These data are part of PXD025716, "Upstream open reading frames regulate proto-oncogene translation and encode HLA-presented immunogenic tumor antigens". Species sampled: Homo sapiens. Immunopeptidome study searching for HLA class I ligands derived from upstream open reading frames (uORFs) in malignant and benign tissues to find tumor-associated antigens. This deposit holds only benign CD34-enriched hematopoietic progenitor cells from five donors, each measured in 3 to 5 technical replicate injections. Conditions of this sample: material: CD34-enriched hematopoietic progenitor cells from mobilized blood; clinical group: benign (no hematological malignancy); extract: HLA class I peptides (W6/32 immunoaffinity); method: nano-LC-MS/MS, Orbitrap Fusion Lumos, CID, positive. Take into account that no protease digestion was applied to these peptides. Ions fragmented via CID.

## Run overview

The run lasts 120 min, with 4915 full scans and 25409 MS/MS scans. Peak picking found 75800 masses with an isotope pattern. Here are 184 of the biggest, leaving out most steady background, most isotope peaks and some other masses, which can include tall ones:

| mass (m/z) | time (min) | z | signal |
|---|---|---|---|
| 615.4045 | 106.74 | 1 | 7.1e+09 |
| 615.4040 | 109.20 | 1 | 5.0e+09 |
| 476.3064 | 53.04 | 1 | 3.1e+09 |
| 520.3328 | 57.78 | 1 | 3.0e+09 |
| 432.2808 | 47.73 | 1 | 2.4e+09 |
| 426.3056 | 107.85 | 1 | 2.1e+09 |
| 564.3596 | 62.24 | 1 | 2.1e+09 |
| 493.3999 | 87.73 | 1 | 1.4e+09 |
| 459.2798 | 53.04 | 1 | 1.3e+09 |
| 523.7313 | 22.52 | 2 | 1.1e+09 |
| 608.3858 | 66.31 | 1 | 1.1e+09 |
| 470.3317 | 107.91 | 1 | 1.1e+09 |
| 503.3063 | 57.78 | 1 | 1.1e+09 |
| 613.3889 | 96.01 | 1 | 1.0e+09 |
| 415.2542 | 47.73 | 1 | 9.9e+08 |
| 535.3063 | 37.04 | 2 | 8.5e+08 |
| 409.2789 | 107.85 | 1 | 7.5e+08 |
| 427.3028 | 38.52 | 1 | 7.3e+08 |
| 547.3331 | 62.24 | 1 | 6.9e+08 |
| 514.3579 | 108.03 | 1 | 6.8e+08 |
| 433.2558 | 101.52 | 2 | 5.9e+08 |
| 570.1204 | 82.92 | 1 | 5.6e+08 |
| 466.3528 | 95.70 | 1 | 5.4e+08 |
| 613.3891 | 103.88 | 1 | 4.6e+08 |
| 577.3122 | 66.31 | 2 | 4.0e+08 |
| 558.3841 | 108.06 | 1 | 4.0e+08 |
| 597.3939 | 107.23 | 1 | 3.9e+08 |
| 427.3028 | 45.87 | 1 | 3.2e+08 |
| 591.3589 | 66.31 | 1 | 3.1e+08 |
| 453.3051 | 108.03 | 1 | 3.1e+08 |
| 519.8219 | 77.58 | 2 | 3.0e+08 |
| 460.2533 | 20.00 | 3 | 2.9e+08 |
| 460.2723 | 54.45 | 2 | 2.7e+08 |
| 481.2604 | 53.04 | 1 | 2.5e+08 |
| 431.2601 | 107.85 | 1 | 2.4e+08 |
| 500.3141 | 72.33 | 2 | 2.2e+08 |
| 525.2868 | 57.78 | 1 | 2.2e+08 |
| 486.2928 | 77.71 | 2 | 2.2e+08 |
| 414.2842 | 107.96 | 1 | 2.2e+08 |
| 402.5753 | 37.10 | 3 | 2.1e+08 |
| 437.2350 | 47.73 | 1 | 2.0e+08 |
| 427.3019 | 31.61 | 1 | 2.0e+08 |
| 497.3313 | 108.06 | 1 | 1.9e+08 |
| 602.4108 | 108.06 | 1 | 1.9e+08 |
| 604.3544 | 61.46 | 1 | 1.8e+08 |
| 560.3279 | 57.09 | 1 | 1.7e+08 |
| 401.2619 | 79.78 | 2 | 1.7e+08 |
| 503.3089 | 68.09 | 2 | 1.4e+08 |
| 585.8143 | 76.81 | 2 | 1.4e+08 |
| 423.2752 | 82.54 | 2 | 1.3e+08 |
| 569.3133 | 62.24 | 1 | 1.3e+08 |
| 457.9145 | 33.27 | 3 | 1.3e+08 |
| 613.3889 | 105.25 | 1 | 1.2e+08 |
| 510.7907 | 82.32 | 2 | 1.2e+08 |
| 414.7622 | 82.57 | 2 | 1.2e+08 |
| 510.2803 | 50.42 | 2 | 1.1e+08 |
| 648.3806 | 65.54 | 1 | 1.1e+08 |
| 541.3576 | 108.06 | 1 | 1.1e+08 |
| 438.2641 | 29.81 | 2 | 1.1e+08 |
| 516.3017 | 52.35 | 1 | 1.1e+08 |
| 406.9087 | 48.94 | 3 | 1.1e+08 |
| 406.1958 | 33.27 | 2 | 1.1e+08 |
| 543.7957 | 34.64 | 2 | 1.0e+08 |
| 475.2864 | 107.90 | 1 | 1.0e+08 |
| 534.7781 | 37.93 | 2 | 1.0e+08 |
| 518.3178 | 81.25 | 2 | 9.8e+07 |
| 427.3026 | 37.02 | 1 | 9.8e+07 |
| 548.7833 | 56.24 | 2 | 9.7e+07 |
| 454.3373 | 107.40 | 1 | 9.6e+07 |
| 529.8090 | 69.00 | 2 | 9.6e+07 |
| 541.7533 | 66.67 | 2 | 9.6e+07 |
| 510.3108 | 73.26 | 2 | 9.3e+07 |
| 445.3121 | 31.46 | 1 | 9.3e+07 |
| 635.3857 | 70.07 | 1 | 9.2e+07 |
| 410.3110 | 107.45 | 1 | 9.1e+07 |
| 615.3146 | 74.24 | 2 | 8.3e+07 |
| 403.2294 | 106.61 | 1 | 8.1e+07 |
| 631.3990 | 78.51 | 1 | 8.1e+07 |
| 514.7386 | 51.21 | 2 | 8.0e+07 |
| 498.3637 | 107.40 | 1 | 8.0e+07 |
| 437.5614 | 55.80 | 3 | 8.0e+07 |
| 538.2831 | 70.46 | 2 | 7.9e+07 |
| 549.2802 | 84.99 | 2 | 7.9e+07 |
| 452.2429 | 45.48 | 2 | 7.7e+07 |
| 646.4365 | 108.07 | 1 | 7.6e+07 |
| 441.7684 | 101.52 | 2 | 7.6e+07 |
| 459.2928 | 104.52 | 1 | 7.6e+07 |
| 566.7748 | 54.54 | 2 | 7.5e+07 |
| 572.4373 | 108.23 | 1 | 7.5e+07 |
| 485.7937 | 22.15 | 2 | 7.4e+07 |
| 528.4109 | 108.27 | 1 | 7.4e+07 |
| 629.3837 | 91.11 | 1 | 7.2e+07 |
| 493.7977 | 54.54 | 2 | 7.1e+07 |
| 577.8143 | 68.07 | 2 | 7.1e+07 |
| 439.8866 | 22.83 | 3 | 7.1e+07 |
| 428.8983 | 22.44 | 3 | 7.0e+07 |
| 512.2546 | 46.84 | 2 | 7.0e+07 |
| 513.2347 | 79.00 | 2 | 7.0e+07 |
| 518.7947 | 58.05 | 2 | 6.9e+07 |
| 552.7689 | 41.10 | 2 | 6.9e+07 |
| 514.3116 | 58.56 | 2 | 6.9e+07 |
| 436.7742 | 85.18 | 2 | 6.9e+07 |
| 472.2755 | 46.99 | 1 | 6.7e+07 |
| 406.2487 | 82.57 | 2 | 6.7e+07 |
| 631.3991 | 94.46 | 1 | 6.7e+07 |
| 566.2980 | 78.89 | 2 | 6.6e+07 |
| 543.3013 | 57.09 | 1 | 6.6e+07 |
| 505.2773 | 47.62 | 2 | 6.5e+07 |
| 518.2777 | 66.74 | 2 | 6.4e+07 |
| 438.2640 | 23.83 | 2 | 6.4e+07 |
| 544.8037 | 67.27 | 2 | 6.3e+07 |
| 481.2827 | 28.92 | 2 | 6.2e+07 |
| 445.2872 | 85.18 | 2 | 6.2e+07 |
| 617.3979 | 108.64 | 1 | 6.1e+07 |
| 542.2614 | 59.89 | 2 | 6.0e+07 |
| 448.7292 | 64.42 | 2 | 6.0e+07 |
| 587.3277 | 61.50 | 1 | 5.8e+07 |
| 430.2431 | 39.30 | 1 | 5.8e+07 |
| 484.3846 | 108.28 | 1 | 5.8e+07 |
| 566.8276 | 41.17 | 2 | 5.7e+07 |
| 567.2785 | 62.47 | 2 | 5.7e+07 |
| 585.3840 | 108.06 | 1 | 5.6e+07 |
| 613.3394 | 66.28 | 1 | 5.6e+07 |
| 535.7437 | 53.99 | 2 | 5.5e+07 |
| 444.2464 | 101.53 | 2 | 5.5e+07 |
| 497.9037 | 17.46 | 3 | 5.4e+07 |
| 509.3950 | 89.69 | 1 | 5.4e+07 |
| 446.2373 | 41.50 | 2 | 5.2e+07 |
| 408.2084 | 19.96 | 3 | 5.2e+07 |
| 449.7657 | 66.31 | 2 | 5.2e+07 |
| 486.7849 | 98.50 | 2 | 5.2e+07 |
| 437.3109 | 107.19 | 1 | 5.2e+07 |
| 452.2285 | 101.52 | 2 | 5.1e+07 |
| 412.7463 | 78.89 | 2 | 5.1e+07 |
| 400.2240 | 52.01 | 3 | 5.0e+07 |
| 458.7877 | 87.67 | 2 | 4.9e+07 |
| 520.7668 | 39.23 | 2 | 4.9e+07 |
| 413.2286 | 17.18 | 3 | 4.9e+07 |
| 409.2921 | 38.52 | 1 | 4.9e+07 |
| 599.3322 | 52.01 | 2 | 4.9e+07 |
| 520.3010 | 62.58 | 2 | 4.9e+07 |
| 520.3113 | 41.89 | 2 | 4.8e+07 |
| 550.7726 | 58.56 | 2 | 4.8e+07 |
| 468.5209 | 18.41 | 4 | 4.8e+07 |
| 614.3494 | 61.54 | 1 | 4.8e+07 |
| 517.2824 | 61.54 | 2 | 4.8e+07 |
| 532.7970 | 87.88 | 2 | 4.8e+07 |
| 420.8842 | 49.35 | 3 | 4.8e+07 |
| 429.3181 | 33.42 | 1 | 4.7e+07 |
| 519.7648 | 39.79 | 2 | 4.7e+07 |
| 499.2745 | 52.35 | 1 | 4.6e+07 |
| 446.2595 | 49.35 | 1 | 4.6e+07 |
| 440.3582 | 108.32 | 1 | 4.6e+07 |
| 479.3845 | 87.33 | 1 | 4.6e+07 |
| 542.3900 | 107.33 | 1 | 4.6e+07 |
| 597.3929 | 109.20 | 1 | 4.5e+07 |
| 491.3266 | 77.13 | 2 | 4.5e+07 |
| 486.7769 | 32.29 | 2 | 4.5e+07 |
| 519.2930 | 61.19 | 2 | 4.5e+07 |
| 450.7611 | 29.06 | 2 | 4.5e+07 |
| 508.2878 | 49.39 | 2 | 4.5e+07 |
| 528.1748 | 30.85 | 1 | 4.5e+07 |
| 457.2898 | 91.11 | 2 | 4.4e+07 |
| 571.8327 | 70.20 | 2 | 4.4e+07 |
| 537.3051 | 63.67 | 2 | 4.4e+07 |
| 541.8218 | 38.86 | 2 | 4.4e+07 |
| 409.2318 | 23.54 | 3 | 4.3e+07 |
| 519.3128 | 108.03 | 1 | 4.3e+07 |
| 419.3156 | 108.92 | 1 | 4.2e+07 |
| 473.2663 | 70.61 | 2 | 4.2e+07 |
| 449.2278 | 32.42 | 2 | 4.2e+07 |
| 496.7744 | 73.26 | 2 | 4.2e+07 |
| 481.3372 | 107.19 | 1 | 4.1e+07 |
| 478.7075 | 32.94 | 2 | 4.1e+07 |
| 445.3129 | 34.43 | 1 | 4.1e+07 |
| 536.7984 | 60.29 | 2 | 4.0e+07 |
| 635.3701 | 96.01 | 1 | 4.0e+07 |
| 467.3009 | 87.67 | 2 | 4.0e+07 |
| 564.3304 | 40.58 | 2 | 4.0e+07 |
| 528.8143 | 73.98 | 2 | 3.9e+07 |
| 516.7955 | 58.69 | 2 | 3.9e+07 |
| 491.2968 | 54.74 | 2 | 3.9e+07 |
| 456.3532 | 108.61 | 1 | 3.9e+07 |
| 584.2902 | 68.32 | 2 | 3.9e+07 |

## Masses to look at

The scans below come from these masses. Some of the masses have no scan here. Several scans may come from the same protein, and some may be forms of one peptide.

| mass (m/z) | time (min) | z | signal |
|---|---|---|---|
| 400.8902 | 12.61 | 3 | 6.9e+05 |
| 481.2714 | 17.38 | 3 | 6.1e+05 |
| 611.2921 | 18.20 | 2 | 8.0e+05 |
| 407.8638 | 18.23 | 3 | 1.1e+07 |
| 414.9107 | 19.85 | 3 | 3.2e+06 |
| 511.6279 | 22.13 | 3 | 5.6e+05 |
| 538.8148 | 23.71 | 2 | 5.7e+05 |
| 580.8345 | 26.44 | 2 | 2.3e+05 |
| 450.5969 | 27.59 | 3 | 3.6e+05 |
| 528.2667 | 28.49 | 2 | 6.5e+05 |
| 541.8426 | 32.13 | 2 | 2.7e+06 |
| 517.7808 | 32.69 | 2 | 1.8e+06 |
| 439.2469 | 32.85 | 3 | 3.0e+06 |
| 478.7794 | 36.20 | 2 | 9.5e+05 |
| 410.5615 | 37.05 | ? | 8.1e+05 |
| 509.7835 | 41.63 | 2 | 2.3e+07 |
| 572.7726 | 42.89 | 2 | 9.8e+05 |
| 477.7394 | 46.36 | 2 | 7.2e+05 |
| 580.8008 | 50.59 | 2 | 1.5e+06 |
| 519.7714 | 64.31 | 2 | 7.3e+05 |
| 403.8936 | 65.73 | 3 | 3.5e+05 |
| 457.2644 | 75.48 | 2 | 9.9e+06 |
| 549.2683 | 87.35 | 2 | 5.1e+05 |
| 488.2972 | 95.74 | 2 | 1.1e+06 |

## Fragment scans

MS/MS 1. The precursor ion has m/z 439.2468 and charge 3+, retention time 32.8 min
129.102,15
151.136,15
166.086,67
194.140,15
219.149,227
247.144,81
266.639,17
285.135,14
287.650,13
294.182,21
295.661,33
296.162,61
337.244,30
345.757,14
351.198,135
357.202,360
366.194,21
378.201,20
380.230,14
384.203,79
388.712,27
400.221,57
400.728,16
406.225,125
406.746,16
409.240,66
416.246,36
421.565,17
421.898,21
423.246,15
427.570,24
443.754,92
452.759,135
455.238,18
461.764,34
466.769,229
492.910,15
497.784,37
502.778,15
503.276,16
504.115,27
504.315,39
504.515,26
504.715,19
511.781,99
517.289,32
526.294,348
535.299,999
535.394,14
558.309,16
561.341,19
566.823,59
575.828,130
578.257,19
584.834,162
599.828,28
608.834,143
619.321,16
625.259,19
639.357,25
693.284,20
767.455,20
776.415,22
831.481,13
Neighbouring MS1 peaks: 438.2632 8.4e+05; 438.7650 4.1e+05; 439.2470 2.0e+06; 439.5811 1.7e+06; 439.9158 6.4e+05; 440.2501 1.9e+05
Fragment assignments: y1 +F at 166.086 | y2 +K at 294.182 | y4 +PI at 504.315 | y5 +G at 561.341 | y7 +NR at 831.481 | y7^2 at 416.246 | y8^2 +T at 466.769 | y9^2 +H at 535.299 | y9^3 at 357.202 | y10^2 +F at 608.834 | y10^3 at 406.225 | b2 +VF at 247.144 | b3 +H at 384.203 | b6^2 +TNR at 378.201 | b8^2 +GP at 455.238 | b9^2 +I at 511.781 | b10^2 +K at 575.828 | y9-H2O^2 at 526.294 | y10-H2O^2 at 599.828 | b3-H2O at 366.194 | b9-H2O^2 at 502.778 | b10-H2O^2 at 566.823 | a2 at 219.149 | int. FH at 285.135 | b9-H2O^2 13C at 503.276
First choice: VFHTNRGPIKF
Assignment confidence: 99%
Next best: none close
From: GTP-binding nuclear protein Ran (RAN, P62826)

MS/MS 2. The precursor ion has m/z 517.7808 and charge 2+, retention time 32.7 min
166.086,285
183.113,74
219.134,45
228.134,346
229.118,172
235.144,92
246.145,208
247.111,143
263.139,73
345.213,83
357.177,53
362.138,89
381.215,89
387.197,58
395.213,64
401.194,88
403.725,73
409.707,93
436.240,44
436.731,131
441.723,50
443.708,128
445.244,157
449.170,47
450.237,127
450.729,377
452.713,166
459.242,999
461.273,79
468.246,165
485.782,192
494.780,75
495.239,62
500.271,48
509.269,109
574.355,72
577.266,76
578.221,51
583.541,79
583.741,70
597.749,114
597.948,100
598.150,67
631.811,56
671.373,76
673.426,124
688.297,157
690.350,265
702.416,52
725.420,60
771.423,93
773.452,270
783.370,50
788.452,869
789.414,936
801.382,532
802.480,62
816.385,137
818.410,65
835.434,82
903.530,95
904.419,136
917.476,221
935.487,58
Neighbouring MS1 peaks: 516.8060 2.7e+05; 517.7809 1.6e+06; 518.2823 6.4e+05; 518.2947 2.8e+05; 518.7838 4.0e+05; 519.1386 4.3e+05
Fragment assignments: y2 +QV at 246.145 | y3 +V at 345.213 | y6 +SKI at 673.426 | y7 +D at 788.452 | y8 +M(+15.99) at 935.487 | y8^2 at 468.246 | b2 +VM(+15.99) at 247.111 | b3 +D at 362.138 | b4 +S at 449.170 | b5 +K at 577.266 | b6 +I at 690.350 | b7 +V at 789.414 | b7^2 at 395.213 | b8 +Q at 917.476 | b8^2 at 459.242 | y2-H2O at 228.134 | y2-NH3 at 229.118 | y7-NH3 at 771.423 | b2-CH4SO at 183.113 | b7-CH4SO at 725.420 | b8-H2O^2 at 450.237 | b8-NH3^2 at 450.729 | prec-CH4SO^2 at 485.782 | prec-NH3^2 at 509.269
First choice: VM(+15.99)DSKIVQV
Assignment confidence: 99%
Next best: none close
From: Importin subunit alpha-5 (KPNA1, P52294) (or a close relative)

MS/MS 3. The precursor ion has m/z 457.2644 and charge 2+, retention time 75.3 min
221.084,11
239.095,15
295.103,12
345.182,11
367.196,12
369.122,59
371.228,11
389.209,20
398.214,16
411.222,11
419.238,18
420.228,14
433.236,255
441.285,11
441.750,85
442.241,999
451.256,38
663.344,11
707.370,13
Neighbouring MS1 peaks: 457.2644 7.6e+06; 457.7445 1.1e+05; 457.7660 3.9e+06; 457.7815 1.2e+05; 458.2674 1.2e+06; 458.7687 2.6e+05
Fragment assignments: -
First choice: unidentified

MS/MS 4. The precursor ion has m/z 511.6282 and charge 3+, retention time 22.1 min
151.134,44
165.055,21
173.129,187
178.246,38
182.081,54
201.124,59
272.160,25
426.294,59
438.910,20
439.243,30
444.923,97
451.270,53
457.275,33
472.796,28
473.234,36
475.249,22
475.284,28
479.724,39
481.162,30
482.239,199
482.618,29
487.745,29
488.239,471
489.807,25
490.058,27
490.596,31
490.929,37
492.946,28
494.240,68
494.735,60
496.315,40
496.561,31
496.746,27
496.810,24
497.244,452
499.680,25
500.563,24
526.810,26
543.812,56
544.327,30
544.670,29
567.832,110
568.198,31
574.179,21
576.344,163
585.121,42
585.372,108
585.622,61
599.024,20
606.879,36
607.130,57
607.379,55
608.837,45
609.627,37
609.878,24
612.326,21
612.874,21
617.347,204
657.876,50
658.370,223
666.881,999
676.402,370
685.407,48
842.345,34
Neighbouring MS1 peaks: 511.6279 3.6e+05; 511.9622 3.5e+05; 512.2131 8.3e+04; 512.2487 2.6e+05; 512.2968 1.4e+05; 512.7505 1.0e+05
Fragment assignments: y1 +Y at 182.081 | y7^2 at 475.284 | y8^2 +H at 543.812 | y9^2 +F at 617.347 | y10^2 +V at 666.881 | y10^3 at 444.923 | y11^3 +I at 482.618 | b2 +SI at 201.124 | b11^2 at 676.402 | y9-NH3^2 at 608.837 | y10-NH3^2 at 658.370 | b8-H2O^2 at 489.807 | a2 at 173.129
First choice: SIVFHRKKNLQY
Assignment confidence: 90%
Next best: none close
From: GTP-binding nuclear protein Ran (RAN, P62826)

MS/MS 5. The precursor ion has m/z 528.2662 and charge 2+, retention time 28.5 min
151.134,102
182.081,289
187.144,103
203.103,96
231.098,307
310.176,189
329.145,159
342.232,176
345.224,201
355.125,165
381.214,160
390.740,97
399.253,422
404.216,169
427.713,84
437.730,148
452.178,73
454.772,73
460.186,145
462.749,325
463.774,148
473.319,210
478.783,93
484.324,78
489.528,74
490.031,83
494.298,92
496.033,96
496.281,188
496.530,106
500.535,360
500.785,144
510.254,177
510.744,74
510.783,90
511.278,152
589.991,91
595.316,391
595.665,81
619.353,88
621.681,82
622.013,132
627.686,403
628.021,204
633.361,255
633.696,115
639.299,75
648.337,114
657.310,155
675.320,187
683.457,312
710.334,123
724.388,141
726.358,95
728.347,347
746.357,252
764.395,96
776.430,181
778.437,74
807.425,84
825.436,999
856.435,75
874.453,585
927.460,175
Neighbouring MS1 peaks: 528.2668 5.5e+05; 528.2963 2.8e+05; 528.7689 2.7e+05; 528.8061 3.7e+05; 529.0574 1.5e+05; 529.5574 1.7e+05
Fragment assignments: y1 +Y at 182.081 | y2 +K at 310.176 | y3 +A at 381.214 | y4 +I at 494.298 | y6 +ET at 724.388 | y7 +T at 825.436 | b2 +TE at 231.098 | b6 at 675.320 | b7 +A at 746.357 | b8 +K at 874.453 | b8^2 at 437.730 | y7-H2O at 807.425 | y7-H2O^2 at 404.216 | b6-H2O at 657.310 | b7-H2O at 728.347 | b8-H2O at 856.435 | a2 at 203.103
First choice: TETETIAKY
Assignment confidence: 99%
Next best: none close
From: Vacuolar protein sorting-associated protein 26A (VPS26A, O75436)

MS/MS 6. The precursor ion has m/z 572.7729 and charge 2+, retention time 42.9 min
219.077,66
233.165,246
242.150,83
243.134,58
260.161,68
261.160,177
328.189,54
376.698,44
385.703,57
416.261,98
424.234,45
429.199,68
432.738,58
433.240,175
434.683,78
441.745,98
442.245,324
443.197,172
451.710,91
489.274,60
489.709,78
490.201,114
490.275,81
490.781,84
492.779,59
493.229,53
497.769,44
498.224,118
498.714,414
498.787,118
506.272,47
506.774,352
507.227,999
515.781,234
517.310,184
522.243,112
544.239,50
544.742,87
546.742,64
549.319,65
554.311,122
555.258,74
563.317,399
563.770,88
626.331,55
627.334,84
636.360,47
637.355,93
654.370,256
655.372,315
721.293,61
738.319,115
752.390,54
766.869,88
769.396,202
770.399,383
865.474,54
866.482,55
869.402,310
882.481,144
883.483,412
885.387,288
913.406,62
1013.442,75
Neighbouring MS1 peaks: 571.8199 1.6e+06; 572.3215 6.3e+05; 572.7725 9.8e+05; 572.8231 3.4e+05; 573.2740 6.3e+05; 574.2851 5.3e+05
Fragment assignments: y2 +QL at 260.161 | b7 at 738.319 | b8 +F at 885.387 | b8^2 at 443.197 | b9 +Q at 1013.442 | b9^2 at 507.227 | y2-H2O at 242.150 | y2-NH3 at 243.134 | b7-NH3 at 721.293 | b8-NH3^2 at 434.683 | b9-H2O^2 at 498.224 | b9-NH3^2 at 498.714 | prec-H2O^2 at 563.770
First choice: NLHSGDNFQL
Assignment confidence: 90%
Next best: none close
From: Oxysterol-binding protein-related protein 8 (OSBPL8, Q9BZF1)

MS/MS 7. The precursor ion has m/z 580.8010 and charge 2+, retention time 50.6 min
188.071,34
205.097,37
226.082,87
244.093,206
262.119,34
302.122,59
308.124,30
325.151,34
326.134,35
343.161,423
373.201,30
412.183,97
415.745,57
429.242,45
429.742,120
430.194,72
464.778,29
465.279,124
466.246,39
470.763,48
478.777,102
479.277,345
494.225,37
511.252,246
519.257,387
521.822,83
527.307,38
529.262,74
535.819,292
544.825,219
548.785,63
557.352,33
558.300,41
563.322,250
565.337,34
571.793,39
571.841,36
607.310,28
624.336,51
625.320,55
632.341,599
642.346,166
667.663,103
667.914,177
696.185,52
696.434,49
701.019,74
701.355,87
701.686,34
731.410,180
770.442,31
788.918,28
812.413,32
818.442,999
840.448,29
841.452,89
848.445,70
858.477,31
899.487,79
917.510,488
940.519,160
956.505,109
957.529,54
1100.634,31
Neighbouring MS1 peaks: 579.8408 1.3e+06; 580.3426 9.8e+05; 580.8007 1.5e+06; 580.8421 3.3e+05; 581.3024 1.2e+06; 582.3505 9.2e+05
Fragment assignments: y1 +W at 205.097 | y2 +G at 262.119 | y4 +KE at 519.257 | y5 +I at 632.341 | y6 +V at 731.410 | y7 +S at 818.442 | y8 +V at 917.510 | b2 +NE at 244.093 | b3 +V at 343.161 | b4 +S at 430.194 | b5 +V at 529.262 | b6 +I at 642.346 | b7 +K at 770.442 | b8 +E at 899.487 | b9 +G at 956.505 | b2-H2O at 226.082 | b3-H2O at 325.151 | b3-NH3 at 326.134 | b4-H2O at 412.183 | b5-H2O at 511.252 | b6-H2O at 624.336 | b6-NH3 at 625.320 | prec-H2O^2 at 571.793
First choice: NEVSVIKEGW
Assignment confidence: 99%
Next best: none close
From: RAC-beta serine/threonine-protein kinase (AKT2, P31751)

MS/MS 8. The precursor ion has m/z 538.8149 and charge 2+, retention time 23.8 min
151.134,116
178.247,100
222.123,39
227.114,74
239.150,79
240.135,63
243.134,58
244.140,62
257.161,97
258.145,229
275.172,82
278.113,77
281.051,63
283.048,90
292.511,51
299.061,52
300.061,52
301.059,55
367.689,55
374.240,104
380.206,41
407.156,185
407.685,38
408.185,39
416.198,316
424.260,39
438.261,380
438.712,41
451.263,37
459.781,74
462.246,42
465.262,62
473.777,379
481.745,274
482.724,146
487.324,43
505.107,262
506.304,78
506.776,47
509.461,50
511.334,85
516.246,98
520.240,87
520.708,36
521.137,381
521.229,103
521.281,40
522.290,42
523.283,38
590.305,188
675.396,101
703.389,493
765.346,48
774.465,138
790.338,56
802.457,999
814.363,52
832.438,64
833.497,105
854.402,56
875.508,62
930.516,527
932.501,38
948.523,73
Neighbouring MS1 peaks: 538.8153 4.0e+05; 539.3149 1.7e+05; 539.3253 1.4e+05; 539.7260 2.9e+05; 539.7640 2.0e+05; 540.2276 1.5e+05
Fragment assignments: y2 +QK at 275.172 | y3 +V at 374.240 | y4 +I at 487.324 | b2 +SR at 244.140 | b4 +FA at 462.246 | b5 +Q at 590.305 | b6 +I at 703.389 | b7 +V at 802.457 | b8 +Q at 930.516 | y2-H2O at 257.161 | y2-NH3 at 258.145 | b2-NH3 at 227.114 | a6 at 675.396 | a7 at 774.465
First choice: SRFAQIVQK
Assignment confidence: 99%
Next best: none close
From: Mitochondrial import inner membrane translocase subunit Tim8 B (TIMM8B, Q9Y5J9)

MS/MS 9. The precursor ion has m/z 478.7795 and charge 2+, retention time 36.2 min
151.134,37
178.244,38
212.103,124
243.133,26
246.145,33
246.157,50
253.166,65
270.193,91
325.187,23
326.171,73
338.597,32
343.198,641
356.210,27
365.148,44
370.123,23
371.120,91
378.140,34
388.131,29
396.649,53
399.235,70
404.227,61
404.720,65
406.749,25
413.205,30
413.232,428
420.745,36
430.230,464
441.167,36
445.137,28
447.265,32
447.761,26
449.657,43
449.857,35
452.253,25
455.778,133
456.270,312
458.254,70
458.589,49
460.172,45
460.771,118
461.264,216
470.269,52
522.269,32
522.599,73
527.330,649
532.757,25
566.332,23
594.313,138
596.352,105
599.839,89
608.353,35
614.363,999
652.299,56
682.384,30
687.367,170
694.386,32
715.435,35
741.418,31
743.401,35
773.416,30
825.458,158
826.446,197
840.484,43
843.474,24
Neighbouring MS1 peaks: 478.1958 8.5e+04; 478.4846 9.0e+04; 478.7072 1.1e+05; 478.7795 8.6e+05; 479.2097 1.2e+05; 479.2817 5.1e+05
Fragment assignments: y2 +NL at 246.145 | y3 +P at 343.198 | y4 +S at 430.230 | y7 +SGI at 687.367 | y8 +R at 843.474 | b2 +IR at 270.193 | b5 +SGI at 527.330 | b6 +S at 614.363 | b7^2 +P at 356.210 | b8 +N at 825.458 | b8^2 at 413.232 | y3-H2O at 325.187 | y3-NH3 at 326.171 | y4-NH3 at 413.205 | y8-NH3 at 826.446 | b2-NH3 at 253.166 | b6-H2O at 596.352 | b7-NH3 at 694.386 | b8-H2O^2 at 404.227 | b8-NH3^2 at 404.720 | prec-NH3^2 at 470.269 | int. PN at 212.103
First choice: IRSGISPNL
Assignment confidence: 99%
Next best: none close
From: Spindle assembly abnormal protein 6 homolog (SASS6, Q6UVJ0)

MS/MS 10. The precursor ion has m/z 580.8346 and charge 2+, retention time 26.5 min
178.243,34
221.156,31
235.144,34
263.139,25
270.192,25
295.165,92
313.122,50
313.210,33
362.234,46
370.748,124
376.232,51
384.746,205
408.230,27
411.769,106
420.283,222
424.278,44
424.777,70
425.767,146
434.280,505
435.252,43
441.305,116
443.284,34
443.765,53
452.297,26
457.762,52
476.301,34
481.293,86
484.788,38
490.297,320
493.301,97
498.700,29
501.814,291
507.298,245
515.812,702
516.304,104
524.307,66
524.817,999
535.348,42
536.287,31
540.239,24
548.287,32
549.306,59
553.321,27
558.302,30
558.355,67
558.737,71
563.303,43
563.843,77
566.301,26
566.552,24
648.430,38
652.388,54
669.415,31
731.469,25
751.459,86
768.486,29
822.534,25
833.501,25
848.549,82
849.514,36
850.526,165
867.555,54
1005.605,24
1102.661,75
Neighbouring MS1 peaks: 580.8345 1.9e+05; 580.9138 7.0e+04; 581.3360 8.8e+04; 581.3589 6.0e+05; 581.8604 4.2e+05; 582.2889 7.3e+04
Fragment assignments: y2 +MY at 313.122 | b2 +LR at 270.192 | b4 +HK at 535.348 | b5 +L at 648.430 | b7 +TV at 848.549 | b7^2 at 424.777 | b8^2 +M at 490.297 | b6-H2O at 731.469 | b8-H2O^2 at 481.293
First choice: LRHKLTVMY
Assignment confidence: 90%
Next best: none close
From: E3 ubiquitin/ISG15 ligase TRIM25 (TRIM25, Q14258)
Another precursor seems to contribute: RRKEVVVYL (2+, m/z 581.36): y2 at 295.165 | b2 at 313.210 | b3 at 441.305 | y4 at 493.301 | b5 at 669.415 | b6 at 768.486 | y7 at 849.514 | b7 at 867.555 | y8 at 1005.605

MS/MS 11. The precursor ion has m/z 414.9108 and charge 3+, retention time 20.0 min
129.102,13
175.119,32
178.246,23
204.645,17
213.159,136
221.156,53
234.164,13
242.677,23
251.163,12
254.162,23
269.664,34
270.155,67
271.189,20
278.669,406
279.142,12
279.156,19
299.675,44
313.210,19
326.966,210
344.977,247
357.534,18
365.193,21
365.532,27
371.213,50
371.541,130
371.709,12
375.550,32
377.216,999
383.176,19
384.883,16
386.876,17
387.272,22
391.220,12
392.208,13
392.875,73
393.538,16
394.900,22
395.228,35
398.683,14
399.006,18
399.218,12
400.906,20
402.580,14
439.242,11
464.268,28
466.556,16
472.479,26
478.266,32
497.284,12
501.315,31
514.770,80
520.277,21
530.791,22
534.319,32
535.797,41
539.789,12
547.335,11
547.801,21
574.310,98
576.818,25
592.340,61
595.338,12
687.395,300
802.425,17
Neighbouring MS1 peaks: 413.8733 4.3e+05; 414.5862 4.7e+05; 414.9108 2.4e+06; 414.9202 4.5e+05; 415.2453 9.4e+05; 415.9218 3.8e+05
Fragment assignments: y3 +VRL at 387.272 | y4 +N at 501.315 | y4^2 at 251.163 | y5 +W at 687.395 | y6 +D at 802.425 | b2 +RR at 313.210 | b3^2 +K at 221.156 | b4^2 +D at 278.669 | b5^2 +W at 371.709 | b7^2 +NV at 478.266 | b4-H2O^2 at 269.664 | b4-NH3^2 at 270.155 | b8-NH3^2 at 547.801
First choice: RRKDWNVRL
Assignment confidence: 99%
Next best: none close
From: DNA (cytosine-5)-methyltransferase 3B (DNMT3B, Q9UBC3)

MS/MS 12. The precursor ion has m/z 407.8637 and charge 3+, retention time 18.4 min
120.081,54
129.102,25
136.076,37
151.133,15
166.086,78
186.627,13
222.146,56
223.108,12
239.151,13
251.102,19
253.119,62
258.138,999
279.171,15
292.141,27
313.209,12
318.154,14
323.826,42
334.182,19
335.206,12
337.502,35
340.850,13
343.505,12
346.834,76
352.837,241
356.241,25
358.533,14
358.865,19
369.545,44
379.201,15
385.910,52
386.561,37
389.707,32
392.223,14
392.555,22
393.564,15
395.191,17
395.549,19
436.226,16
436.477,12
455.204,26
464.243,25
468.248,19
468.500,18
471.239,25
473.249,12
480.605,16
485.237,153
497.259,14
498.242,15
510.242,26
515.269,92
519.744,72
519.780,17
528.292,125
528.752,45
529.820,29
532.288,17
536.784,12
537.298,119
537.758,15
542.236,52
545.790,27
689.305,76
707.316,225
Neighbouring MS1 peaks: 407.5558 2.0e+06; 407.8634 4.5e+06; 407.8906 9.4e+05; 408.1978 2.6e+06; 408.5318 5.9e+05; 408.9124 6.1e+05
Fragment assignments: y1 +F at 166.086 | y2 +S at 253.119 | y6 at 707.316 | b2 +RR at 313.209 | b4 +SD at 515.269 | b4^2 at 258.138 | b8^2 at 485.237 | b9^2 +S at 528.752 | y6-H2O at 689.305 | b4-H2O at 497.259 | b4-NH3 at 498.242 | b7-NH3^2 at 395.191 | b9-H2O^2 at 519.744 | int. YS-CO at 223.108 | int. YS at 251.102 | int. PGH at 292.141 | int. PGHY at 455.204 | int. PGHYS at 542.236 | Imm-F at 120.081 | Imm-Y at 136.076
First choice: RRSDPGHYSF
Assignment confidence: 90%
Next best: none close
From: Proteasome subunit beta type-8 (PSMB8, P28062)

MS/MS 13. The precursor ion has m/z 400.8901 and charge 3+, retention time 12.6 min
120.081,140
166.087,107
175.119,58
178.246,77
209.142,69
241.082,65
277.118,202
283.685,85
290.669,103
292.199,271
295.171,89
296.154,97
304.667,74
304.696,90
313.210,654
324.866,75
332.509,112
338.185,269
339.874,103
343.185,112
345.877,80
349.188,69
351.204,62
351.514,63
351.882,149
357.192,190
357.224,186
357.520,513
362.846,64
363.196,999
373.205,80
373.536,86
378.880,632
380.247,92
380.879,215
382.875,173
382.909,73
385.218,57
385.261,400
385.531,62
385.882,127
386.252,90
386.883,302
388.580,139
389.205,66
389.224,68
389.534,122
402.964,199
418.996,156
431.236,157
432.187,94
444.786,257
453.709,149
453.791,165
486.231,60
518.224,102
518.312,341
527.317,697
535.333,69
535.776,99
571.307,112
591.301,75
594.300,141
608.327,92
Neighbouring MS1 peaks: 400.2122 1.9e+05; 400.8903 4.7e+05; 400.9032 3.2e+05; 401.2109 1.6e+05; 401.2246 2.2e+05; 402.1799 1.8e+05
Fragment assignments: b2 +RR at 313.210 | b4-NH3^2 at 304.696
First choice: RRRREEEGL
Assignment confidence: 30%
Next best: RRRREEEGI (30%); other (40%)
Leucine and isoleucine cannot be told apart here.
From: Importin subunit alpha-5 (KPNA1, P52294) (or a close relative), if the peptide is right

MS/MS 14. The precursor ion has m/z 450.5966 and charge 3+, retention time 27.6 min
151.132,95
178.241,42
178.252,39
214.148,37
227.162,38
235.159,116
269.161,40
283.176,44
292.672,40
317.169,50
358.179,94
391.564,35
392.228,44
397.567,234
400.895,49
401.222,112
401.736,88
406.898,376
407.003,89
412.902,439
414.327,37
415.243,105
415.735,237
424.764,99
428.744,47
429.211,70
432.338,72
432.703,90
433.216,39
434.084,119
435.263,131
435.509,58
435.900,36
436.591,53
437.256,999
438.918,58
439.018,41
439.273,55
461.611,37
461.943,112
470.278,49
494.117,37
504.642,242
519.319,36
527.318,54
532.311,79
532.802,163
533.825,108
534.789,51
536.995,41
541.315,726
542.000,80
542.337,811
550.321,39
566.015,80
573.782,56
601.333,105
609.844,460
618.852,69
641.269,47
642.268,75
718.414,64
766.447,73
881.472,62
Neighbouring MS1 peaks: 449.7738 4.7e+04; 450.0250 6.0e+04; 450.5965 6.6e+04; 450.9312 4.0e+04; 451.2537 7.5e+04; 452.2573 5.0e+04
Fragment assignments: y2 +HL at 269.161 | y7 at 766.447 | y8 +D at 881.472 | b3^2 +RRR at 235.159 | b4^2 +D at 292.672 | b7^2 +LIE at 470.278 | b9^2 +AA at 541.315 | b10^2 +H at 609.844 | b9-H2O^2 at 532.311 | b9-NH3^2 at 532.802 | b10-NH3^2 at 601.333
First choice: RRRDLIEAAHL
Assignment confidence: 90%
Next best: none close
From: Zinc finger and BTB domain-containing protein 11 (ZBTB11, O95625)

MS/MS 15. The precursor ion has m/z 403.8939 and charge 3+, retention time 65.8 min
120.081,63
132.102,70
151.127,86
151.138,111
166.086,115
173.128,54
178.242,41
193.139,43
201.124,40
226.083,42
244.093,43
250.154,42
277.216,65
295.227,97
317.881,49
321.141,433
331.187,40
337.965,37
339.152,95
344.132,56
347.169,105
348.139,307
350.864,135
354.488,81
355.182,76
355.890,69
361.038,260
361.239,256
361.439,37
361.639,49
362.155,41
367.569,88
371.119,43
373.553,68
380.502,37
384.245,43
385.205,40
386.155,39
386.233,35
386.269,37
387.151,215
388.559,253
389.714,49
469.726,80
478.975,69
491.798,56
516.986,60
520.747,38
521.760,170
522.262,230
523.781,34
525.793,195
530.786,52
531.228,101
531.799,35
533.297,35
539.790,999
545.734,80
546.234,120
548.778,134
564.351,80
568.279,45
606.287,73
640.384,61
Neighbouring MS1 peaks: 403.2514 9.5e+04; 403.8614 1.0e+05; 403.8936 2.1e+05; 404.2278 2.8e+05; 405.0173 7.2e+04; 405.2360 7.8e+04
Fragment assignments: y1 +L at 132.102 | y8^2 at 531.799 | b8^2 at 539.790 | b8-H2O^2 at 530.786 | Imm-F at 120.081
First choice: FLHLKEFYL
Assignment confidence: 55%
Next best: other (45%)
From: Gamma-parvin (PARVG, Q9HBI0), if the peptide is right

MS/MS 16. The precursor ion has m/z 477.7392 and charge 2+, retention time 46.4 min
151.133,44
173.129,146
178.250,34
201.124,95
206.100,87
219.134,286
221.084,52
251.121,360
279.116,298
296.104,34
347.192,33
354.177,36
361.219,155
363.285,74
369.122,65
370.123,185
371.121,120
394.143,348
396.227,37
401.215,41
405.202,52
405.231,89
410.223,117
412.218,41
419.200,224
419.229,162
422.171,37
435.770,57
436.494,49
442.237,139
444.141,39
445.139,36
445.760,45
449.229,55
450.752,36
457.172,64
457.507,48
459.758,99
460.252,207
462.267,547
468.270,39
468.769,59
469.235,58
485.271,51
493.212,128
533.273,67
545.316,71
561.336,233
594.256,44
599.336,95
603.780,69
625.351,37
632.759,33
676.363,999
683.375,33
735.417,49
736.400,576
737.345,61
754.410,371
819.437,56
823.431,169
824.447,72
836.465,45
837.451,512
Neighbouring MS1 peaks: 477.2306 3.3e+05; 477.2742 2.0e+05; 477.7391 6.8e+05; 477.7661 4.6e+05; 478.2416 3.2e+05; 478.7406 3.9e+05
Fragment assignments: y3 +SRV at 361.219 | y4 +T at 462.267 | y5 +V at 561.336 | y6 +D at 676.363 | y7 +F at 823.431 | y7^2 at 412.218 | b2 +MF at 279.116 | b3 +D at 394.143 | b4 +V at 493.212 | b5 +T at 594.256 | b7^2 +SR at 419.200 | a2 at 251.121 | int. VT-CO at 173.129 | int. VT at 201.124
First choice: MFDVTSRV
Assignment confidence: 99%
Next best: none close
From: GTP-binding nuclear protein Ran (RAN, P62826)

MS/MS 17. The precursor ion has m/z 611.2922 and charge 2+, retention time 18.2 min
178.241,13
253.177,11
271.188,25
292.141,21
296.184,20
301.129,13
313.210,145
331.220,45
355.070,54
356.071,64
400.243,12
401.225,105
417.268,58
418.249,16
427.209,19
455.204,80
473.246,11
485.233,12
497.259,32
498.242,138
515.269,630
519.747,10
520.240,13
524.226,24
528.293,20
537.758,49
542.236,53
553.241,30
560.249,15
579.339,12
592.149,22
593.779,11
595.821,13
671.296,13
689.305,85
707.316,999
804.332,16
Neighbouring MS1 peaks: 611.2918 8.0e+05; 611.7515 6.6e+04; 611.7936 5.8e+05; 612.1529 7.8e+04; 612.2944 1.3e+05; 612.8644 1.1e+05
Same neutral mass as scan 12, in a different charge state and at about the same time. The peaks in common include that scan's b2, b4, b8^2 and y6.
Fragment assignments: y4 at 553.241 | y6 +PG at 707.316 | b2 +RR at 313.210 | b3 +S at 400.243 | b4 +D at 515.269 | b8^2 at 485.233 | y6-H2O at 689.305 | y7-H2O at 804.332 | b2-NH3 at 296.184 | b4-H2O at 497.259 | b4-NH3 at 498.242 | b9-H2O^2 at 519.747 | b9-NH3^2 at 520.240 | int. PGH at 292.141 | int. HY at 301.129 | int. PGHY at 455.204 | int. PGHYS at 542.236
First choice: RRSDPGHYSF
Assignment confidence: 99%
Next best: none close
From: Proteasome subunit beta type-8 (PSMB8, P28062)

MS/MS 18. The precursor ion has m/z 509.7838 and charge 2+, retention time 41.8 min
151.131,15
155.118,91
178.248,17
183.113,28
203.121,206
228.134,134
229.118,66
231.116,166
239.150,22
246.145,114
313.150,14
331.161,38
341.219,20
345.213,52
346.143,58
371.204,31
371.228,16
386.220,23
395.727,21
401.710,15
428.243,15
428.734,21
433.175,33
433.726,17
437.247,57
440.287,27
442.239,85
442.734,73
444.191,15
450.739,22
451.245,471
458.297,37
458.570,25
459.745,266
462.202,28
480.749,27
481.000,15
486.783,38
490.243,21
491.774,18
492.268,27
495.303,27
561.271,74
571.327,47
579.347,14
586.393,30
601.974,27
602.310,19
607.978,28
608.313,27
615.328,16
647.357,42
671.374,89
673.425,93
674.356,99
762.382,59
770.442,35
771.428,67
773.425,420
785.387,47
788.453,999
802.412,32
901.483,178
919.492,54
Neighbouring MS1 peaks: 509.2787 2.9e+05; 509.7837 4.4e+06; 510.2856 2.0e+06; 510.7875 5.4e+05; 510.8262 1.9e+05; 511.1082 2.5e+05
Against scan 2, this peptide measures about 15.99 Da lighter. Recurring here: that scan's y2, y3, y6 and y7. Shifted by that mass: that scan's b2 to 231.116, b3 to 346.143, b4 to 433.175, b5 to 561.271, b6 to 674.356.
Fragment assignments: y2 +QV at 246.145 | y3 +V at 345.213 | y4 +I at 458.297 | y5 +K at 586.393 | y6 +S at 673.425 | y7 +D at 788.453 | y8 +M at 919.492 | b2 +VM at 231.116 | b3 +D at 346.143 | b4 +S at 433.175 | b5 +K at 561.271 | b6 +I at 674.356 | b7 +V at 773.425 | b8 +Q at 901.483 | b8^2 at 451.245 | y2-H2O at 228.134 | y2-NH3 at 229.118 | y4-H2O at 440.287 | y7-H2O at 770.442 | y7-NH3 at 771.428 | y7-NH3^2 at 386.220 | b8-H2O^2 at 442.239 | b8-NH3^2 at 442.734 | a2 at 203.121 | int. DSK-H2O at 313.150 | int. DSK at 331.161 | int. IVQ at 341.219 | int. MDSK at 462.202
First choice: VMDSKIVQV
Assignment confidence: 99%
Next best: none close
From: Importin subunit alpha-5 (KPNA1, P52294) (or a close relative)

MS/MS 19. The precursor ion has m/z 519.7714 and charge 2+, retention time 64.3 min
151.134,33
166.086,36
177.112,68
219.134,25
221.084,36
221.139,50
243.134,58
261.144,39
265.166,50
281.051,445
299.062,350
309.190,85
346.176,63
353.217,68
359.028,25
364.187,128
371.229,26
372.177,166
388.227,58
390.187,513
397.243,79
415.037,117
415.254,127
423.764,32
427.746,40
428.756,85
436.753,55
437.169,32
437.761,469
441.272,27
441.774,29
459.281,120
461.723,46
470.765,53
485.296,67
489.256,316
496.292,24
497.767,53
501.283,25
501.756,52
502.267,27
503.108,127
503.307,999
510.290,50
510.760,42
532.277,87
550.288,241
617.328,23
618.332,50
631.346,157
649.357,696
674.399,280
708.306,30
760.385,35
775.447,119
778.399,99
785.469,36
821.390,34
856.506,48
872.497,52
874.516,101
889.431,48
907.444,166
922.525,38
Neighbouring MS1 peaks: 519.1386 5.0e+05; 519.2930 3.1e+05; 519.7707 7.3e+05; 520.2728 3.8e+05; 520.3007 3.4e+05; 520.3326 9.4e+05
Fragment assignments: y2 +EL at 261.144 | y3 +E at 390.187 | y4 +V at 489.256 | b3 +VYT at 364.187 | b5 +SV at 550.288 | b6 +V at 649.357 | b7 +E at 778.399 | b8 +E at 907.444 | y2-H2O at 243.134 | y3-H2O at 372.177 | b3-H2O at 346.176 | b5-H2O at 532.277 | b6-H2O at 631.346 | b7-H2O at 760.385 | b8-H2O at 889.431
First choice: VYTSVVEEL
Assignment confidence: 99%
Next best: none close
From: Epididymis-specific alpha-mannosidase (MAN2B2, Q9Y2E5)

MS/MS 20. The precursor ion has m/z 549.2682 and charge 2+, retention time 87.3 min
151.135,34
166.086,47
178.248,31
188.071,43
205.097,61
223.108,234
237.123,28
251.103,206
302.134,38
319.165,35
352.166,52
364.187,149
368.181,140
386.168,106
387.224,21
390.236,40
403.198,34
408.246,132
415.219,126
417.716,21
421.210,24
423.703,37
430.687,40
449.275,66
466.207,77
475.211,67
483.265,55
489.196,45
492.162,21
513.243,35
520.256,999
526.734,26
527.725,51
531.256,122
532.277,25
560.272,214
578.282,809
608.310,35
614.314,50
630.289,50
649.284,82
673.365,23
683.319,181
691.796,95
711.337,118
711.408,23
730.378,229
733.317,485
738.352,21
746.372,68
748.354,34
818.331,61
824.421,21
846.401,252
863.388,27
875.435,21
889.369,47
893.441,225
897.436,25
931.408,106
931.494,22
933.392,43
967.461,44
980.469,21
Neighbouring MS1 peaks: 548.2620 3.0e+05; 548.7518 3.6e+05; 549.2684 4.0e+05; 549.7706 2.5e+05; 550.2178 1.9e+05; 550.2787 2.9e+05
Fragment assignments: y1 +W at 205.097 | y2 +F at 352.166 | y4 +PA at 520.256 | y5 +Y at 683.319 | b3 +TEA at 302.134 | b4 +L at 415.219 | b5 +Y at 578.282 | b7 +PA at 746.372 | b8 +F at 893.441 | b5-H2O at 560.272 | b8-H2O at 875.435 | a4 at 387.224
First choice: TEALYPAFW
Assignment confidence: 99%
Next best: none close
From: E3 ubiquitin/ISG15 ligase TRIM25 (TRIM25, Q14258)

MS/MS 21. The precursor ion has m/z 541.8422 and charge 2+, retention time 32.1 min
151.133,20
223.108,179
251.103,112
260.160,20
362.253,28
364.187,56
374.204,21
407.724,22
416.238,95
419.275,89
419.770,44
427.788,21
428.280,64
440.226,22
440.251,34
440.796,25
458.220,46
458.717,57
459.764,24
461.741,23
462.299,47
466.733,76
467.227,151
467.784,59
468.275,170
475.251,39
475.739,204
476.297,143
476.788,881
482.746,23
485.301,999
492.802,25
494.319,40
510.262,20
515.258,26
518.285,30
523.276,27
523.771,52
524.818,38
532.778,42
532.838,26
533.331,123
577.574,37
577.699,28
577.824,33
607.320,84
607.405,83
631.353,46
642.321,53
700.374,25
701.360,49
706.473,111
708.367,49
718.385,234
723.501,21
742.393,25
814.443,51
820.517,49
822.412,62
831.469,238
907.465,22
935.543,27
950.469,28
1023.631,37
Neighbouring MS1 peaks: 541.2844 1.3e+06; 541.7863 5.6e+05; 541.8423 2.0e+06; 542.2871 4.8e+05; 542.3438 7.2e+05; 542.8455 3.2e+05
Fragment assignments: b6 at 723.501 | b6^2 at 362.253 | b7^2 +N at 419.275 | b8^2 +N at 476.297 | b4-NH3 at 494.319 | b5-NH3 at 607.405 | b6-NH3 at 706.473 | b7-NH3 at 820.517 | b8-NH3^2 at 467.784 | prec-H2O^2 at 532.838 | prec-NH3^2 at 533.331
First choice: RRVVLVNNI
Assignment confidence: 90%
Next best: none close
From: SNARE-associated protein Snapin (SNAPIN, O95295)

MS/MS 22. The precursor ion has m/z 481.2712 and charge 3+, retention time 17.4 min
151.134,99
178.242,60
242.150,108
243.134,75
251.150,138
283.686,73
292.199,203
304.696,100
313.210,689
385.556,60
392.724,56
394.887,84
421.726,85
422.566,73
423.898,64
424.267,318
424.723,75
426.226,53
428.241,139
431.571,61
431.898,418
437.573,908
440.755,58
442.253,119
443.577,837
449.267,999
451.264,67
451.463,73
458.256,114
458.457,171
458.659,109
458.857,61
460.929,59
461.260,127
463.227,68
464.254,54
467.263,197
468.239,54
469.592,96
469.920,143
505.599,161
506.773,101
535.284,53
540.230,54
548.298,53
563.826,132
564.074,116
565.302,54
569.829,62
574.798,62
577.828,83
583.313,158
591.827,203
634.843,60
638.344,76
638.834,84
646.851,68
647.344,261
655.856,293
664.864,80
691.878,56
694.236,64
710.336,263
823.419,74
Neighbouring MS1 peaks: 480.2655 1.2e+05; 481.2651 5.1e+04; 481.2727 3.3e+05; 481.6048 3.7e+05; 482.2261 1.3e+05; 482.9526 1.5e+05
Fragment assignments: y9^2 at 565.302 | b2 +RR at 313.210 | b6^2 at 442.253 | b7^2 +E at 506.773 | b8^2 +G at 535.284 | b9^2 +L at 591.827 | b10^2 +Q at 655.856 | y2-H2O at 242.150 | y2-NH3 at 243.134 | y10-NH3^2 at 634.843 | b4-NH3^2 at 304.696 | b9-NH3^2 at 583.313 | b10-H2O^2 at 646.851 | b10-NH3^2 at 647.344
First choice: RRRREEEGLQL
Assignment confidence: 50%
Next best: RRRREEEGIQL (50%)
Leucine and isoleucine cannot be told apart here.
From: Importin subunit alpha-5 (KPNA1, P52294) (or a close relative)

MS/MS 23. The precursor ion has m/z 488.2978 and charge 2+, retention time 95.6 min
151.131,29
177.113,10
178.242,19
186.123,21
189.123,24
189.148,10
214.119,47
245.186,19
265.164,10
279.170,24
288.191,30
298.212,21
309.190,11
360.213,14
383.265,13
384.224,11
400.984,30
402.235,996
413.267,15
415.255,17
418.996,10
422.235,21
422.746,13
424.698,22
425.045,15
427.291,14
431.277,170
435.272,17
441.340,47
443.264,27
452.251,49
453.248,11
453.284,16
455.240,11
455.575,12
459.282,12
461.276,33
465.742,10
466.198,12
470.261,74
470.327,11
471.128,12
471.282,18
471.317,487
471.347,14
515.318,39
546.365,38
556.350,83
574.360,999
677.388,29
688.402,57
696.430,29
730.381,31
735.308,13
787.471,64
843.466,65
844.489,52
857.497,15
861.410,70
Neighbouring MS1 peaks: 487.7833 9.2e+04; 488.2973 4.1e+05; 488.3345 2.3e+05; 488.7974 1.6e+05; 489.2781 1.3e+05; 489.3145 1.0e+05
Fragment assignments: y2 +GL at 189.123 | y3 +V at 288.191 | y4 +N at 402.235 | y5 +I at 515.318 | b4 at 461.276 | b5 +I at 574.360 | b6 +N at 688.402 | b7 +V at 787.471 | b8 +G at 844.489 | y4-H2O at 384.224 | b4-H2O at 443.264 | b5-H2O at 556.350 | a5 at 546.365 | int. NV-CO at 186.123 | int. NV at 214.119 | int. LSLI at 427.291
First choice: FLSLINVGL
Assignment confidence: 95%
Next best: none close
From: Acidic leucine-rich nuclear phosphoprotein 32 family member B (ANP32B, Q92688)

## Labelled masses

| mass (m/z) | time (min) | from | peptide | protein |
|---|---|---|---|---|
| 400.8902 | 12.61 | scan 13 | RRRREEEGL (only a guess) | KPNA1 (or a close relative), if the peptide is right |
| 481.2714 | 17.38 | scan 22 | RRRREEEGLQL (I or L uncertain) | KPNA1 (or a close relative) |
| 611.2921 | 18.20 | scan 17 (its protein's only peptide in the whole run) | RRSDPGHYSF | PSMB8 (rests on one peptide) |
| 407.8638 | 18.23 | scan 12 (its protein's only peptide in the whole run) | RRSDPGHYSF | PSMB8 (rests on one peptide) |
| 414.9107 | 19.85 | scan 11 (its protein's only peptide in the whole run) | RRKDWNVRL | DNMT3B (rests on one peptide) |
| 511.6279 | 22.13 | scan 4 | SIVFHRKKNLQY | RAN |
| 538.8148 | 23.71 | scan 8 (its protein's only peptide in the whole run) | SRFAQIVQK | TIMM8B (rests on one peptide) |
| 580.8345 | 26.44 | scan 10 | LRHKLTVMY | TRIM25 |
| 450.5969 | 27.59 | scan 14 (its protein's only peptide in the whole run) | RRRDLIEAAHL | ZBTB11 (rests on one peptide) |
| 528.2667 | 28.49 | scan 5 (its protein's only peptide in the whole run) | TETETIAKY | VPS26A (rests on one peptide) |
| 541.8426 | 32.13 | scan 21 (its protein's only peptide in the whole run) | RRVVLVNNI | SNAPIN (rests on one peptide) |
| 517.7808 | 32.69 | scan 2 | VM(+15.99)DSKIVQV | KPNA1 (or a close relative) |
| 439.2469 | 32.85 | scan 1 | VFHTNRGPIKF | RAN |
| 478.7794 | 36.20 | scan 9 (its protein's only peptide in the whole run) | IRSGISPNL | SASS6 (rests on one peptide) |
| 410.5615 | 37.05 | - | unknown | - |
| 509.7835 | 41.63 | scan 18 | VMDSKIVQV | KPNA1 (or a close relative) |
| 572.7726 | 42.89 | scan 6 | NLHSGDNFQL | OSBPL8 |
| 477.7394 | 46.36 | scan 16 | MFDVTSRV | RAN |
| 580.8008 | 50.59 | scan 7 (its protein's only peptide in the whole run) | NEVSVIKEGW | AKT2 (rests on one peptide) |
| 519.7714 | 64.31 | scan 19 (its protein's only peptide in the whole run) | VYTSVVEEL | MAN2B2 (rests on one peptide) |
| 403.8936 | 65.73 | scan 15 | FLHLKEFYL (uncertain) | PARVG, if the peptide is right |
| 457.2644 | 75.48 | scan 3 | likely a PEG-type polymer or detergent, one of a series with steps of C2H4O | - |
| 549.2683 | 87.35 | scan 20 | TEALYPAFW | TRIM25 |
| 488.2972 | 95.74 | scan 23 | FLSLINVGL | ANP32B |

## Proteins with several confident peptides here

- Scans 1, 4 and 16: 3 peptides of GTP-binding nuclear protein Ran (RAN, P62826). These scans cover residues 51-61, 89-96 and 135-146 of its 216 residues.
- Scans 2, 18 and 22: 2 peptides of Importin subunit alpha-5 (KPNA1, P52294). These scans cover residues 25-35 and 434-442 of its 538 residues. Each could also come from a close relative. Scan 13 may belong here too.
- Scans 10 and 20: 2 peptides of E3 ubiquitin/ISG15 ligase TRIM25 (TRIM25, Q14258). These scans cover residues 202-210 and 608-616 of its 630 residues.